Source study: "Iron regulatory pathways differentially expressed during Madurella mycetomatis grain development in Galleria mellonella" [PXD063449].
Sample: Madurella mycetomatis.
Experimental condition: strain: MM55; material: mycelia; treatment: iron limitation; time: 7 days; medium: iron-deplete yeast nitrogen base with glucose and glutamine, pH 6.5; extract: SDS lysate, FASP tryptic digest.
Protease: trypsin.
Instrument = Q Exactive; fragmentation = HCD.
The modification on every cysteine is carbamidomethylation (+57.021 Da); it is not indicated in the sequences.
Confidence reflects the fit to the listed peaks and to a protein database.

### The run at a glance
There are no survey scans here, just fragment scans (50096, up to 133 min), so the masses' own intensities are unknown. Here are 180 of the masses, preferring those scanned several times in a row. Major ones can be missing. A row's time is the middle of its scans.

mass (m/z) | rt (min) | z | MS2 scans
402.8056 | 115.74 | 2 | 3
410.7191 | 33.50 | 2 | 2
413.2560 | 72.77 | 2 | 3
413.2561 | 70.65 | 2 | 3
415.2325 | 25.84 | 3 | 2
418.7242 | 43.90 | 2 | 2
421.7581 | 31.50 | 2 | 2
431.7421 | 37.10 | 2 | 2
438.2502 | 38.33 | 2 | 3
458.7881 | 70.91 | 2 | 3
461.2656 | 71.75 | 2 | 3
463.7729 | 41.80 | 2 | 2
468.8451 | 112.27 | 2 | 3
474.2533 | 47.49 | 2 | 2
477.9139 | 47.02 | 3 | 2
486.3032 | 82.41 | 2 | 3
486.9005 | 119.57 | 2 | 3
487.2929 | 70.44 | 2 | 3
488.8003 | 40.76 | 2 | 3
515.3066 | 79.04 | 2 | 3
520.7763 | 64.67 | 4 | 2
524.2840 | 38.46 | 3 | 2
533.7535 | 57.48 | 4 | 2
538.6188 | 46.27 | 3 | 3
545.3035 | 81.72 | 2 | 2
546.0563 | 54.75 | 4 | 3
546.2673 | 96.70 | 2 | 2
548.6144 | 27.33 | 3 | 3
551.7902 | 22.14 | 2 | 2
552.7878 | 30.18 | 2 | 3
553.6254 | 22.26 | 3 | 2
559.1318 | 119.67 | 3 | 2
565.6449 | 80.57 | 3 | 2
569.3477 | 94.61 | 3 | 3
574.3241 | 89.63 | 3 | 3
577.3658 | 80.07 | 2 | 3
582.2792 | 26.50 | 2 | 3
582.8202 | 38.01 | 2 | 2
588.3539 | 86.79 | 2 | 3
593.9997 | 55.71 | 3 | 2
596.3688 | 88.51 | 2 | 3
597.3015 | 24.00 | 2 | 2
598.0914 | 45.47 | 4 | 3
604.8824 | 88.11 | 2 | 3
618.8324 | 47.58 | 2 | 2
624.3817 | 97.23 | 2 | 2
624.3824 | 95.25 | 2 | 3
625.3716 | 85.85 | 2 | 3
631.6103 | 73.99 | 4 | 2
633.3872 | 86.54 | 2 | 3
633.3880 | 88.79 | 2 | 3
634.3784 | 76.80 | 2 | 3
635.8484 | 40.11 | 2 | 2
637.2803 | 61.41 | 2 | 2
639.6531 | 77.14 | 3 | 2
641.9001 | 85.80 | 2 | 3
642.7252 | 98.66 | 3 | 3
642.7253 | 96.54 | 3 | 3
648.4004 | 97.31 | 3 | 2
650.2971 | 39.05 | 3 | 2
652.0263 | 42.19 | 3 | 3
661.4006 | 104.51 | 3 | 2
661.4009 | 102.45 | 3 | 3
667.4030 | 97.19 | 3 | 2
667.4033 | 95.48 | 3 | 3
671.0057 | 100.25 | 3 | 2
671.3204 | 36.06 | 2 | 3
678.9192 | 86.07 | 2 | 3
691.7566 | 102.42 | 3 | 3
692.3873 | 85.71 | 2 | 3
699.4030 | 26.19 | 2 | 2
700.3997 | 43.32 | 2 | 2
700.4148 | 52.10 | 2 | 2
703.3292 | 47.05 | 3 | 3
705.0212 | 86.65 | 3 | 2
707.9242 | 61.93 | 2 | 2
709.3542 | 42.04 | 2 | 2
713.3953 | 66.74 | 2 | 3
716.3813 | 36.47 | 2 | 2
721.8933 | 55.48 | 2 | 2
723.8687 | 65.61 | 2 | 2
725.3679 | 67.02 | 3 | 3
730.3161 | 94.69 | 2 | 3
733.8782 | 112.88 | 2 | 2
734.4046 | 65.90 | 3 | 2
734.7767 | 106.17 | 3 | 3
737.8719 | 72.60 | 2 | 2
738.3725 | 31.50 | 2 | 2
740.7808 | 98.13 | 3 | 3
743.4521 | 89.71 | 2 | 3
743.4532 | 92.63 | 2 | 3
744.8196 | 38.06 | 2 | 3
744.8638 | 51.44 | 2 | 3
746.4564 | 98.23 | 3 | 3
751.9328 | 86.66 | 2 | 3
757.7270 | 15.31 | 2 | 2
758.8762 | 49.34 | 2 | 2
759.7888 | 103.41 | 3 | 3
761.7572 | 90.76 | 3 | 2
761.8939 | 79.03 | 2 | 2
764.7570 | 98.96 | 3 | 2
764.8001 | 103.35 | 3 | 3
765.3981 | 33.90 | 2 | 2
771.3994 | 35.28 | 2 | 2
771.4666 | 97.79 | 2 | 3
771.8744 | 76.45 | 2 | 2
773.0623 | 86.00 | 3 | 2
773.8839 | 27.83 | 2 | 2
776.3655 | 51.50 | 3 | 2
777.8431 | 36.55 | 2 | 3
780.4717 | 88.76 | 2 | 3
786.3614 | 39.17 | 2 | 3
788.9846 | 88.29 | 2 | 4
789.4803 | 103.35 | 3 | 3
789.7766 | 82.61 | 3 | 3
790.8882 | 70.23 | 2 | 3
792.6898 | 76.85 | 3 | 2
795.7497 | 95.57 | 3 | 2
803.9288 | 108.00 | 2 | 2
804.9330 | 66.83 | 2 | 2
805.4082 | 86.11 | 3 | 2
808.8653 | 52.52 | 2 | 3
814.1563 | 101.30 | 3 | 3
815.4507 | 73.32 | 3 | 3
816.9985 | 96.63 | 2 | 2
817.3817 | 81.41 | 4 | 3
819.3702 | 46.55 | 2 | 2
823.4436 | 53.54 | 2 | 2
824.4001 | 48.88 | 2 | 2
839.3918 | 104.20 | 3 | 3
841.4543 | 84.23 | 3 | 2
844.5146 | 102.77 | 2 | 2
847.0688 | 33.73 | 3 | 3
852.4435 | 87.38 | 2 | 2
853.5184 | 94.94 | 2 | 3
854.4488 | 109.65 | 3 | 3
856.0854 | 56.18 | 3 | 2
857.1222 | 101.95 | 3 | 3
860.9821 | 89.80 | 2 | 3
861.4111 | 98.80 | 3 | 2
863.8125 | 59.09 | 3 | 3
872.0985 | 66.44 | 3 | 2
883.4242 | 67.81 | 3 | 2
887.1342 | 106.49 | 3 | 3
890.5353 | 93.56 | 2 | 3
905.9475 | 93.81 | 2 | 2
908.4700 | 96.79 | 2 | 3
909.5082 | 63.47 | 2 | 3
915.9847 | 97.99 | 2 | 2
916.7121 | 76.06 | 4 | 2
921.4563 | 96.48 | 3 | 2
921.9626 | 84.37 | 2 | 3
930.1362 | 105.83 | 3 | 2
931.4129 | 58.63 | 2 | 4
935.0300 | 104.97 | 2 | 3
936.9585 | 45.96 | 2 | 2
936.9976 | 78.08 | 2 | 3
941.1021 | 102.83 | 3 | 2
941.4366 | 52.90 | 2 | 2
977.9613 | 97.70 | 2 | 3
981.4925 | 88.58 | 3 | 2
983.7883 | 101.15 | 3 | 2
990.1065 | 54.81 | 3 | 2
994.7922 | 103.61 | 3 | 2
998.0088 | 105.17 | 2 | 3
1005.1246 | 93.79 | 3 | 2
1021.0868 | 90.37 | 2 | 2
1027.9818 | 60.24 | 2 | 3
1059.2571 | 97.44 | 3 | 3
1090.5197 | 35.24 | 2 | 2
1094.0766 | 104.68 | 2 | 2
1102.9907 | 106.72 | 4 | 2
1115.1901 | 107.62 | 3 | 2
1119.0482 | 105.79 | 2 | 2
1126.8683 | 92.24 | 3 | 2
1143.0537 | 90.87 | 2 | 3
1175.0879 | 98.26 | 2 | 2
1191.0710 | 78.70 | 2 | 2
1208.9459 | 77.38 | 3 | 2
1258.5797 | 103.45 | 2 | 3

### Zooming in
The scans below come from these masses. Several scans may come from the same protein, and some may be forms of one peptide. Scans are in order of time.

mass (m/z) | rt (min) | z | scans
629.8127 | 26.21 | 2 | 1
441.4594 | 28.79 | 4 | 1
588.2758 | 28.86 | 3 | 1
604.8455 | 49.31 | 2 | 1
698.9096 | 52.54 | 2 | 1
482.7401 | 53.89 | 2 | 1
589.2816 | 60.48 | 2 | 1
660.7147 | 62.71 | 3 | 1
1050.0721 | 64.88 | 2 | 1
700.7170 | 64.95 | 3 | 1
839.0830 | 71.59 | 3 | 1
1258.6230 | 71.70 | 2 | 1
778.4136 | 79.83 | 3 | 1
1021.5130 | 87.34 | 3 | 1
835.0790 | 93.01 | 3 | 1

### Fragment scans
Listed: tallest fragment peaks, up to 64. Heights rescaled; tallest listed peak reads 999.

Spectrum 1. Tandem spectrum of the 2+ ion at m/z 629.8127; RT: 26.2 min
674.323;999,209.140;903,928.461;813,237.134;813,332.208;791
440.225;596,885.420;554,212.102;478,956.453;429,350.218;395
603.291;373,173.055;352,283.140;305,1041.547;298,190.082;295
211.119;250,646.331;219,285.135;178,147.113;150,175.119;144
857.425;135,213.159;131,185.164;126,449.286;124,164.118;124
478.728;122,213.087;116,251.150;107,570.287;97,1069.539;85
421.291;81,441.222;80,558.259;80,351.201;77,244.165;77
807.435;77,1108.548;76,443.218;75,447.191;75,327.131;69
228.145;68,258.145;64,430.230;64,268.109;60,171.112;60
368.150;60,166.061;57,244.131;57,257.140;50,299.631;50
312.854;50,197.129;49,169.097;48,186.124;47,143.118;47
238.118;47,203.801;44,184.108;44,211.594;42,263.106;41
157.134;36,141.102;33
Leading candidate: ARPDYAPNALGN
Posterior probability: 99%
Alternative assignments: n/a
Protein: RNA helicase (MMYC01_209672, A0A175VR00)
Assignments:
ion	m/z
b(6)	674.32
a(9)	928.46
b(4)	440.23
b(8)	885.42
b(9)	956.45
b(5)	603.29
y(2)-NH3	173.06
internal-APN	283.14
a(10)	1041.55
y(2)	190.08
b(2)-NH3	211.12
a(6)	646.33
a(8)	857.43
b(9) 2+	478.73
b(10)	1069.54
b(11)-H2O	1108.55
b(8) 2+	443.22
b(2)	228.15

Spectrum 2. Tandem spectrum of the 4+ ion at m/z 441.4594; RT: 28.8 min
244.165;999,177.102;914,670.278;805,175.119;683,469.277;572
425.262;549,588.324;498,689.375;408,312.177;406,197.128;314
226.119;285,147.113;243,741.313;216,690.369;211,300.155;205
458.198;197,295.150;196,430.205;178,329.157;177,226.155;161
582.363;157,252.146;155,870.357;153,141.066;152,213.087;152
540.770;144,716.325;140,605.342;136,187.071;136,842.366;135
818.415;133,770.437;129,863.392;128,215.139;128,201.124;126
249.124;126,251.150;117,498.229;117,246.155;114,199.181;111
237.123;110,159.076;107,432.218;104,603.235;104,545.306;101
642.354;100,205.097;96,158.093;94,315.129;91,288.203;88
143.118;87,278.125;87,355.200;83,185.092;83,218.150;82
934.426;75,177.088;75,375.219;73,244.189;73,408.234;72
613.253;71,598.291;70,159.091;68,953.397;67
Leading candidate: GFGDREPDAETYLHR
Posterior probability: 99%
Alternative assignments: n/a
Protein: RNA helicase (MMYC01_209672, A0A175VR00)
Assignments:
ion	m/z
a(2)	177.10
y(1)	175.12
y(3)	425.26
y(4)	588.32
y(5)	689.38
y(2)	312.18
internal-GDRE	458.20
y(2)-NH3	295.15
internal-GDR	329.16
y(6)	818.42
internal-DREP	498.23
b(2)	205.10
y(1)-NH3	158.09
y(3)-NH3	408.23

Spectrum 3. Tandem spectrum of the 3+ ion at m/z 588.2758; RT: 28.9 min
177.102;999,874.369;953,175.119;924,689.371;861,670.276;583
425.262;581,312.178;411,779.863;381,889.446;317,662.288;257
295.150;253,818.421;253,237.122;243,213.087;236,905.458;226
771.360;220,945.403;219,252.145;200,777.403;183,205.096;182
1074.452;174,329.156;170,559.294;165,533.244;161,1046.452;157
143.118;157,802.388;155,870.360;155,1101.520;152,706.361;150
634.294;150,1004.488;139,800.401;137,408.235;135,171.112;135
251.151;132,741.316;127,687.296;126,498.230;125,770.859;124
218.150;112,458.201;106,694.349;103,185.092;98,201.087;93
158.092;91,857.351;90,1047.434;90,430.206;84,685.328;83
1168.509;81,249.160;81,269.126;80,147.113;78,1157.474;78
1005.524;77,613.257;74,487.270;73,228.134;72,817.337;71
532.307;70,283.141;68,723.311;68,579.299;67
Same neutral mass as scan 2, in a different charge state and at about the same time. Recurring here: scan 2's b(2), y(1), y(2), y(3), y(5) and y(6).
Leading candidate: GFGDREPDAETYLHR
Posterior probability: 99%
Alternative assignments: n/a
Protein: RNA helicase (MMYC01_209672, A0A175VR00)
Assignments:
ion	m/z
a(2)	177.10
b(8)	874.37
y(1)	175.12
y(5)	689.37
y(3)	425.26
y(2)	312.18
y(13) 2+	779.86
y(7)	889.45
b(6)	662.29
y(2)-NH3	295.15
y(6)	818.42
internal-PD	213.09
y(13)-NH3 2+	771.36
b(9)	945.40
b(2)	205.10
b(10)	1074.45
internal-GDR	329.16
b(5)	533.24
a(10)	1046.45
y(9)	1101.52
a(6)	634.29
y(8)	1004.49
y(6)-H2O	800.40
y(3)-NH3	408.24
internal-LH	251.15
internal-DREP	498.23
y(13)-H2O 2+	770.86
internal-GDRE	458.20
internal-PD-CO	185.09
internal-AE	201.09
y(1)-NH3	158.09
b(8)-NH3	857.35
y(11)-NH3 2+	685.33
b(11)-H2O	1157.47

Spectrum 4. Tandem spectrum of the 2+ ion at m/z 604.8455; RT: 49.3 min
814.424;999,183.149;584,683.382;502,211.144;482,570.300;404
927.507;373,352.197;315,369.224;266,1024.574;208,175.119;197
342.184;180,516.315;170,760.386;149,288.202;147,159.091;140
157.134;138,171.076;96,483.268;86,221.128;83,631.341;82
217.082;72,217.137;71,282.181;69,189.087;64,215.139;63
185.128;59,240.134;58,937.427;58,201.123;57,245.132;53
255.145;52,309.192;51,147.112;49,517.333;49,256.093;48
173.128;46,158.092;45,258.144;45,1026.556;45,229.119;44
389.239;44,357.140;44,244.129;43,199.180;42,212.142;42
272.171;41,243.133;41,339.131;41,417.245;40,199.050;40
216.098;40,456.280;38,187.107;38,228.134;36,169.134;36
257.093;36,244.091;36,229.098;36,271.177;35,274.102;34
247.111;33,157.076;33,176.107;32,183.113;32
Leading candidate: ALPLMISNPPR
Posterior probability: 99%
Alternative assignments: n/a
Protein: RNA helicase (MMYC01_209672, A0A175VR00)
Assignments:
ion	m/z
y(7)	814.42
internal-LP-CO	183.15
y(6)	683.38
internal-LP	211.14
y(5)	570.30
y(8)	927.51
y(3)-NH3	352.20
y(3)	369.22
y(1)	175.12
internal-PLM	342.18
a(2)	157.13
y(4)	483.27
internal-LM-CO	217.14
b(3)	282.18
b(2)	185.13
internal-IS	201.12
internal-LM	245.13
y(2)-NH3	255.15
internal-IS-CO	173.13
y(1)-NH3	158.09
y(2)	272.17
internal-IS-H2O	183.11

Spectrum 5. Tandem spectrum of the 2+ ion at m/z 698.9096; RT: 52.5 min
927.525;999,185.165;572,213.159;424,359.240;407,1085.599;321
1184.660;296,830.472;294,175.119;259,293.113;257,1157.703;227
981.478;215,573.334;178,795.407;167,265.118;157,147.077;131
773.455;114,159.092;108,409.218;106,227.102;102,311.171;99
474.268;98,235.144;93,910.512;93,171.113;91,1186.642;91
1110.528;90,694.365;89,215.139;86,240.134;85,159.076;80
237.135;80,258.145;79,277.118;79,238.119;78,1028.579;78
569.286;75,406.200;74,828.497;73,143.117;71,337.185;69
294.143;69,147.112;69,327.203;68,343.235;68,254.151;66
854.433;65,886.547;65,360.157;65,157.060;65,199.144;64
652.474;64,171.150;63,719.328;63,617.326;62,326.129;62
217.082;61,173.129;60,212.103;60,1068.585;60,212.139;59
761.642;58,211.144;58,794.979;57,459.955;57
Leading candidate: IVVGTPGTVVDLAR
Posterior probability: 99%
Alternative assignments: n/a
Protein: RNA helicase (MMYC01_209672, A0A175VR00)
Assignments:
ion	m/z
y(9)	927.53
a(2)	185.17
b(2)	213.16
y(3)	359.24
y(11)	1085.60
y(12)	1184.66
y(8)	830.47
y(1)	175.12
y(5)	573.33
y(7)	773.46
y(4)	474.27
y(9)-NH3	910.51
internal-VGT-H2O	240.13
internal-GT	159.08
internal-VGT	258.15
y(10)	1028.58
internal-VV	199.14
internal-VV-CO	171.15

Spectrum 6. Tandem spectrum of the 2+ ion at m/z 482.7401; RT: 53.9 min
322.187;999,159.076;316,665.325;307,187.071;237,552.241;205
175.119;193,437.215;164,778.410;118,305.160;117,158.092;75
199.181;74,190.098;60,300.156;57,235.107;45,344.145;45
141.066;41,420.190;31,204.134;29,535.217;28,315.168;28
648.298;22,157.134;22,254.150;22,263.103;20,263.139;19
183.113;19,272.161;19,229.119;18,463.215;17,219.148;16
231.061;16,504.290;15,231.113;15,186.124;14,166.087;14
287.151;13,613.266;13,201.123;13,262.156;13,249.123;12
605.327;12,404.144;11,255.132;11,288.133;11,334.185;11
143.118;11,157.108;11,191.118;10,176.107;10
Leading candidate: DALLDDFR
Posterior probability: 99%
Alternative assignments: n/a
Protein: RNA helicase (MMYC01_209672, A0A175VR00)
Assignments:
ion	m/z
y(2)	322.19
a(2)	159.08
y(5)	665.33
b(2)	187.07
y(4)	552.24
y(1)	175.12
y(3)	437.22
y(6)	778.41
y(2)-NH3	305.16
y(1)-NH3	158.09
b(3)	300.16
internal-DF-CO	235.11
internal-LDD	344.15
y(3)-NH3	420.19
y(4)-NH3	535.22
y(5)-NH3	648.30
internal-DF	263.10
a(3)	272.16
internal-LD	229.12
internal-DD	231.06
internal-LD-CO	201.12
y(1)-H2O	157.11

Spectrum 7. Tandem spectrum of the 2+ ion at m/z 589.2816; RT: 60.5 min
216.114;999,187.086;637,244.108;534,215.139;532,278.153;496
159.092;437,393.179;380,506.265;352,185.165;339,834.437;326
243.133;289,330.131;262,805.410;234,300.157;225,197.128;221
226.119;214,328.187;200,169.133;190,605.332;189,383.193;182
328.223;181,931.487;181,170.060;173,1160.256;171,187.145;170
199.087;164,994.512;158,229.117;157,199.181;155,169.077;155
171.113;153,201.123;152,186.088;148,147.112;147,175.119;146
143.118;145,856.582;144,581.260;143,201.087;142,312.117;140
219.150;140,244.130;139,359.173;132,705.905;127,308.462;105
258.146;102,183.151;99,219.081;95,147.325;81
Leading candidate: GWEEAVLDMK
Posterior probability: 98%
Alternative assignments: n/a
Protein: peptidylprolyl isomerase (MMYC01_204847, A0A175W587)
Assignments:
ion	m/z
a(2)	216.11
b(2)	244.11
y(2)	278.15
Imm-W	159.09
y(3)	393.18
y(4)	506.27
internal-EEA	330.13
y(7)	805.41
internal-EAV	300.16
internal-VLD	328.19
y(5)	605.33
y(1)	147.11
internal-EEA-H2O	312.12

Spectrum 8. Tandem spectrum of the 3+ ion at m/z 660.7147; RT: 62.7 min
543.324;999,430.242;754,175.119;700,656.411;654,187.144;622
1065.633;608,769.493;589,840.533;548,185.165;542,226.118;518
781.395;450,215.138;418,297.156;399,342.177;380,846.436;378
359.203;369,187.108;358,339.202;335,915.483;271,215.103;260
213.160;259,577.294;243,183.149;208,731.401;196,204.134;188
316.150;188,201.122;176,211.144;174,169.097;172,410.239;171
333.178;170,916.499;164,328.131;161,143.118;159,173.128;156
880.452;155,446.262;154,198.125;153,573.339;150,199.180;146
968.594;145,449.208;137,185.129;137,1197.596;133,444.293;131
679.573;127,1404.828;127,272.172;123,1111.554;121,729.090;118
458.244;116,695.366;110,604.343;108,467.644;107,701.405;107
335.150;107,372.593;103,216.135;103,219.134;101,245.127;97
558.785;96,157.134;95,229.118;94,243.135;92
Leading candidate: VDFSKPIQPQALLLAPSR
Posterior probability: 99%
Alternative assignments: n/a
Protein: RNA helicase (MMYC01_209672, A0A175VR00)
Assignments:
ion	m/z
y(5)	543.32
y(4)	430.24
y(1)	175.12
y(6)	656.41
y(10)	1065.63
y(7)	769.49
y(8)	840.53
internal-QP	226.12
internal-PQA	297.16
y(3)-NH3	342.18
y(3)	359.20
a(2)	187.11
internal-PIQ	339.20
b(8)	915.48
b(2)	215.10
b(5)	577.29
internal-PI-CO	183.15
internal-PI	211.14
internal-AP	169.10
internal-PQAL	410.24
internal-QP-CO	198.13
y(9)	968.59
b(4)	449.21
internal-AL	185.13
b(8) 2+	458.24
internal-SK	216.14
y(2)-NH3	245.13
internal-AL-CO	157.13

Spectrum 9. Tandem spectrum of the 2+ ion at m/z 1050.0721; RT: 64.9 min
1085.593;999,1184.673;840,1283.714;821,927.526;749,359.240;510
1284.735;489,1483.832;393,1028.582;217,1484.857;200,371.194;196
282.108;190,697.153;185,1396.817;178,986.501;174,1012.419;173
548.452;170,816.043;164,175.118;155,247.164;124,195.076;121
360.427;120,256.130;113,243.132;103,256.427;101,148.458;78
Compared with scan 5, this peptide measures about 702.33 Da heavier. The peaks in common include that scan's y(1), y(3), y(9), y(10), y(11) and y(12).
Leading candidate: ETSVQASIVVGTPGTVVDLAR
Posterior probability: 90%
Alternative assignments: n/a
Protein: RNA helicase (MMYC01_209672, A0A175VR00)
Assignments:
ion	m/z
y(11)	1085.59
y(12)	1184.67
y(13)	1283.71
y(9)	927.53
y(3)	359.24
y(15)	1483.83
y(10)	1028.58
y(14)	1396.82
y(1)	175.12
internal-GTP	256.13

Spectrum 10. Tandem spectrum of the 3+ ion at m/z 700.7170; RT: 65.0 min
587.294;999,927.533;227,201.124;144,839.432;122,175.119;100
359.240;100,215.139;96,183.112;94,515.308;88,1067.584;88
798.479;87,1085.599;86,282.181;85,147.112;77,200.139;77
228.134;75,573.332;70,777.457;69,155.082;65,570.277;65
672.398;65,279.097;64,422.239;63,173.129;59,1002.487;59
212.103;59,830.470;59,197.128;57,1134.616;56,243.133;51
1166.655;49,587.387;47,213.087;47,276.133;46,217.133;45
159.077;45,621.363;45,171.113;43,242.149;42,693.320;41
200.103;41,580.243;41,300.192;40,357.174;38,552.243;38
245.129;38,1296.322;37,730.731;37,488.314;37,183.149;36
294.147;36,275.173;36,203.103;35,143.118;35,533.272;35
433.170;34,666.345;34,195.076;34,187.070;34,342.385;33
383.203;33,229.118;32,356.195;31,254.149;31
Leading candidate: ETSVQASIVVGTPGTVVDLAR via the M+1 peak
Posterior probability: 90%
Alternative assignments: n/a
Protein: RNA helicase (MMYC01_209672, A0A175VR00)
Assignments:
ion	m/z
y(9)	927.53
y(1)	175.12
y(3)	359.24
y(11)-H2O	1067.58
y(11)	1085.60
y(5)	573.33
y(6)	672.40
y(8)	830.47
y(12)-H2O	1166.66
b(2)-H2O	213.09
a(2)	203.10

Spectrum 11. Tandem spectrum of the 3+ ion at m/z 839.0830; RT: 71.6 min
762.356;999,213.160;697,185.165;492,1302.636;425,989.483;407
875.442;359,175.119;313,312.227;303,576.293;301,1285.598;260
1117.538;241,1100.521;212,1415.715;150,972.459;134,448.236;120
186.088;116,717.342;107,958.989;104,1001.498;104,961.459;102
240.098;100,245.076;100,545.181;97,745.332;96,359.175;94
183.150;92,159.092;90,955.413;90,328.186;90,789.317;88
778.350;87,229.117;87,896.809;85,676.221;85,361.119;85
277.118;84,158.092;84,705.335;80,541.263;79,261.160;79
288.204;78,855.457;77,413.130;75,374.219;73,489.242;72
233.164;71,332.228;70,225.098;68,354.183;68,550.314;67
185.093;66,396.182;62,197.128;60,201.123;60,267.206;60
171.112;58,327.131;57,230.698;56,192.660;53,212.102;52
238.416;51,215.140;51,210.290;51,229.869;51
Leading candidate: VLVIDEADNMLGQQNLGEQCLR
Posterior probability: 99%
Alternative assignments: n/a
Protein: RNA helicase (MMYC01_209672, A0A175VR00)
Assignments:
ion	m/z
y(6)	762.36
b(2)	213.16
a(2)	185.17
y(11)	1302.64
y(8)	989.48
y(7)	875.44
y(1)	175.12
b(3)	312.23
y(4)	576.29
y(11)-NH3	1285.60
y(9)	1117.54
b(10)	1100.52
y(12)	1415.72
y(8)-NH3	972.46
y(3)	448.24
internal-GQ	186.09
internal-DE	245.08
y(6)-NH3	745.33
internal-NML	359.18
internal-VID	328.19
internal-ID	229.12
internal-DNM	361.12
y(1)-NH3	158.09
y(5)	705.34
y(2)	288.20
b(8)	855.46
internal-ID-CO	201.12
internal-LG	171.11

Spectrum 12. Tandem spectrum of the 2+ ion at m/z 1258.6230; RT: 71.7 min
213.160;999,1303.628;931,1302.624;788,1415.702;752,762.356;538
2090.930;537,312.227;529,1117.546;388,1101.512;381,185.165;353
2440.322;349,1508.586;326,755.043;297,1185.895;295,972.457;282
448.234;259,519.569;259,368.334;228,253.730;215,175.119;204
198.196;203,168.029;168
Leading candidate: VLVIDEADNMLGQQNLGEQCLR via the M+1 peak
Posterior probability: 90%
Alternative assignments: n/a
Protein: RNA helicase (MMYC01_209672, A0A175VR00)
Assignments:
ion	m/z
b(2)	213.16
y(11) isotope	1303.63
y(11)	1302.62
y(12)	1415.70
y(6)	762.36
y(18)	2090.93
b(3)	312.23
y(9)	1117.55
a(2)	185.17
y(8)-NH3	972.46
y(3)	448.23
y(1)	175.12

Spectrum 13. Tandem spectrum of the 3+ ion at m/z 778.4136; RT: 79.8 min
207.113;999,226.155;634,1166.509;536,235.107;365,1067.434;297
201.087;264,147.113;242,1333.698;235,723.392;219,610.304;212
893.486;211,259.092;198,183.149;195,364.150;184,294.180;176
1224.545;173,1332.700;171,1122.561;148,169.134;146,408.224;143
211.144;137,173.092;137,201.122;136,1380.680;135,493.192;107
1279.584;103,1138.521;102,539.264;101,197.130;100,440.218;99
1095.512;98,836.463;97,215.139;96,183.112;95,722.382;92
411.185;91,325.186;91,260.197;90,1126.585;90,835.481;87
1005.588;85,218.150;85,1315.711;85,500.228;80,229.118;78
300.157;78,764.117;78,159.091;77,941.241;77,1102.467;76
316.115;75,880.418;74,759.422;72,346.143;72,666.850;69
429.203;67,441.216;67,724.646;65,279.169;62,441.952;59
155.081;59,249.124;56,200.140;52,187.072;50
Leading candidate: SFEELGLPKPINDGLLAMNFK
Posterior probability: 99%
Alternative assignments: n/a
Protein: RNA helicase (MMYC01_209672, A0A175VR00)
Assignments:
ion	m/z
a(2)	207.11
b(2)	235.11
y(1)	147.11
y(12) isotope	1333.70
y(6)	723.39
y(5)	610.30
y(8)	893.49
b(3)	364.15
y(2)	294.18
y(12)	1332.70
y(10)	1122.56
y(3)	408.22
b(4)	493.19
y(4)	539.26
y(7)	836.46
y(13)-NH3 2+	722.38
internal-PIN	325.19
internal-ELG	300.16
b(3)-H2O	346.14
y(12) 2+	666.85

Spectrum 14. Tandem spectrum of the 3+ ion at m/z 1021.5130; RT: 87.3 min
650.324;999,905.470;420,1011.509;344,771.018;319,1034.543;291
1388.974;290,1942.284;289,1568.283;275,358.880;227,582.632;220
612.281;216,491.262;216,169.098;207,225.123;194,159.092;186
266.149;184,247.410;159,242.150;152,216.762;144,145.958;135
Leading candidate: QIQGVIQTVGQFCENLNVEAAIPGSFSR
Posterior probability: 60%
Alternative assignments: other (prob. 40%)
Protein: RNA helicase (MMYC01_209672, A0A175VR00), if the peptide is right
Assignments:
ion	m/z
y(6)	650.32
y(9)	905.47
y(10)	1034.54
b(2)-NH3	225.12
b(2)	242.15

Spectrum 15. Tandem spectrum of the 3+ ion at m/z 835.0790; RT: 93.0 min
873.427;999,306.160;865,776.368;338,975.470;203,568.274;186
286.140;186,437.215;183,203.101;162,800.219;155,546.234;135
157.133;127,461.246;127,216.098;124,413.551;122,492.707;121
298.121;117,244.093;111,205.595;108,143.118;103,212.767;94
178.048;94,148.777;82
Leading candidate: GIDVSSVSMVINYDIPMKGFGDR via the M+3 peak
Posterior probability: 35%
Alternative assignments: other (prob. 65%)
Protein: RNA helicase (MMYC01_209672, A0A175VR00), if the peptide is right
Assignments:
ion	m/z
b(10)	975.47
y(10) 2+	568.27
b(3)	286.14
a(2)	143.12

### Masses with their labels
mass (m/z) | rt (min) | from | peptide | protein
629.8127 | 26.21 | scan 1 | ARPDYAPNALGN | RNA helicase (A0A175VR00)
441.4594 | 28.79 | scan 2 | GFGDREPDAETYLHR | RNA helicase (A0A175VR00)
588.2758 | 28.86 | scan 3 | GFGDREPDAETYLHR | RNA helicase (A0A175VR00)
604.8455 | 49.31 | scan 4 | ALPLMISNPPR | RNA helicase (A0A175VR00)
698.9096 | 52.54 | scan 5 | IVVGTPGTVVDLAR | RNA helicase (A0A175VR00)
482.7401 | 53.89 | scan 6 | DALLDDFR | RNA helicase (A0A175VR00)
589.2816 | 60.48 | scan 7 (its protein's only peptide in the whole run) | GWEEAVLDMK | peptidylprolyl isomerase (A0A175W587) (rests on one peptide)
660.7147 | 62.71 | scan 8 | VDFSKPIQPQALLLAPSR | RNA helicase (A0A175VR00)
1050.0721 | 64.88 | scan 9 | ETSVQASIVVGTPGTVVDLAR | RNA helicase (A0A175VR00)
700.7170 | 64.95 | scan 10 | ETSVQASIVVGTPGTVVDLAR via the M+1 peak | RNA helicase (A0A175VR00)
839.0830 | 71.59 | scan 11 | VLVIDEADNMLGQQNLGEQCLR | RNA helicase (A0A175VR00)
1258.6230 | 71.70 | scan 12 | VLVIDEADNMLGQQNLGEQCLR via the M+1 peak | RNA helicase (A0A175VR00)
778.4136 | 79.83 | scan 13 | SFEELGLPKPINDGLLAMNFK | RNA helicase (A0A175VR00)
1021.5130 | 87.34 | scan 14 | QIQGVIQTVGQFCENLNVEAAIPGSFSR (uncertain) | RNA helicase (A0A175VR00), if the peptide is right
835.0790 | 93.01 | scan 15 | GIDVSSVSMVINYDIPMKGFGDR via the M+3 peak (only a guess) | RNA helicase (A0A175VR00), if the peptide is right

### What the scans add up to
- Scans 1, 2, 3, 4, 5, 6, 8, 9, 10, 11, 12 and 13: 9 peptides of RNA helicase (MMYC01_209672, A0A175VR00). These scans cover residues 67-87, 96-106, 130-147, 180-200, 211-232, 346-353, 387-401 and 462-473 of its 473 residues. Scans 14 and 15 may belong here too.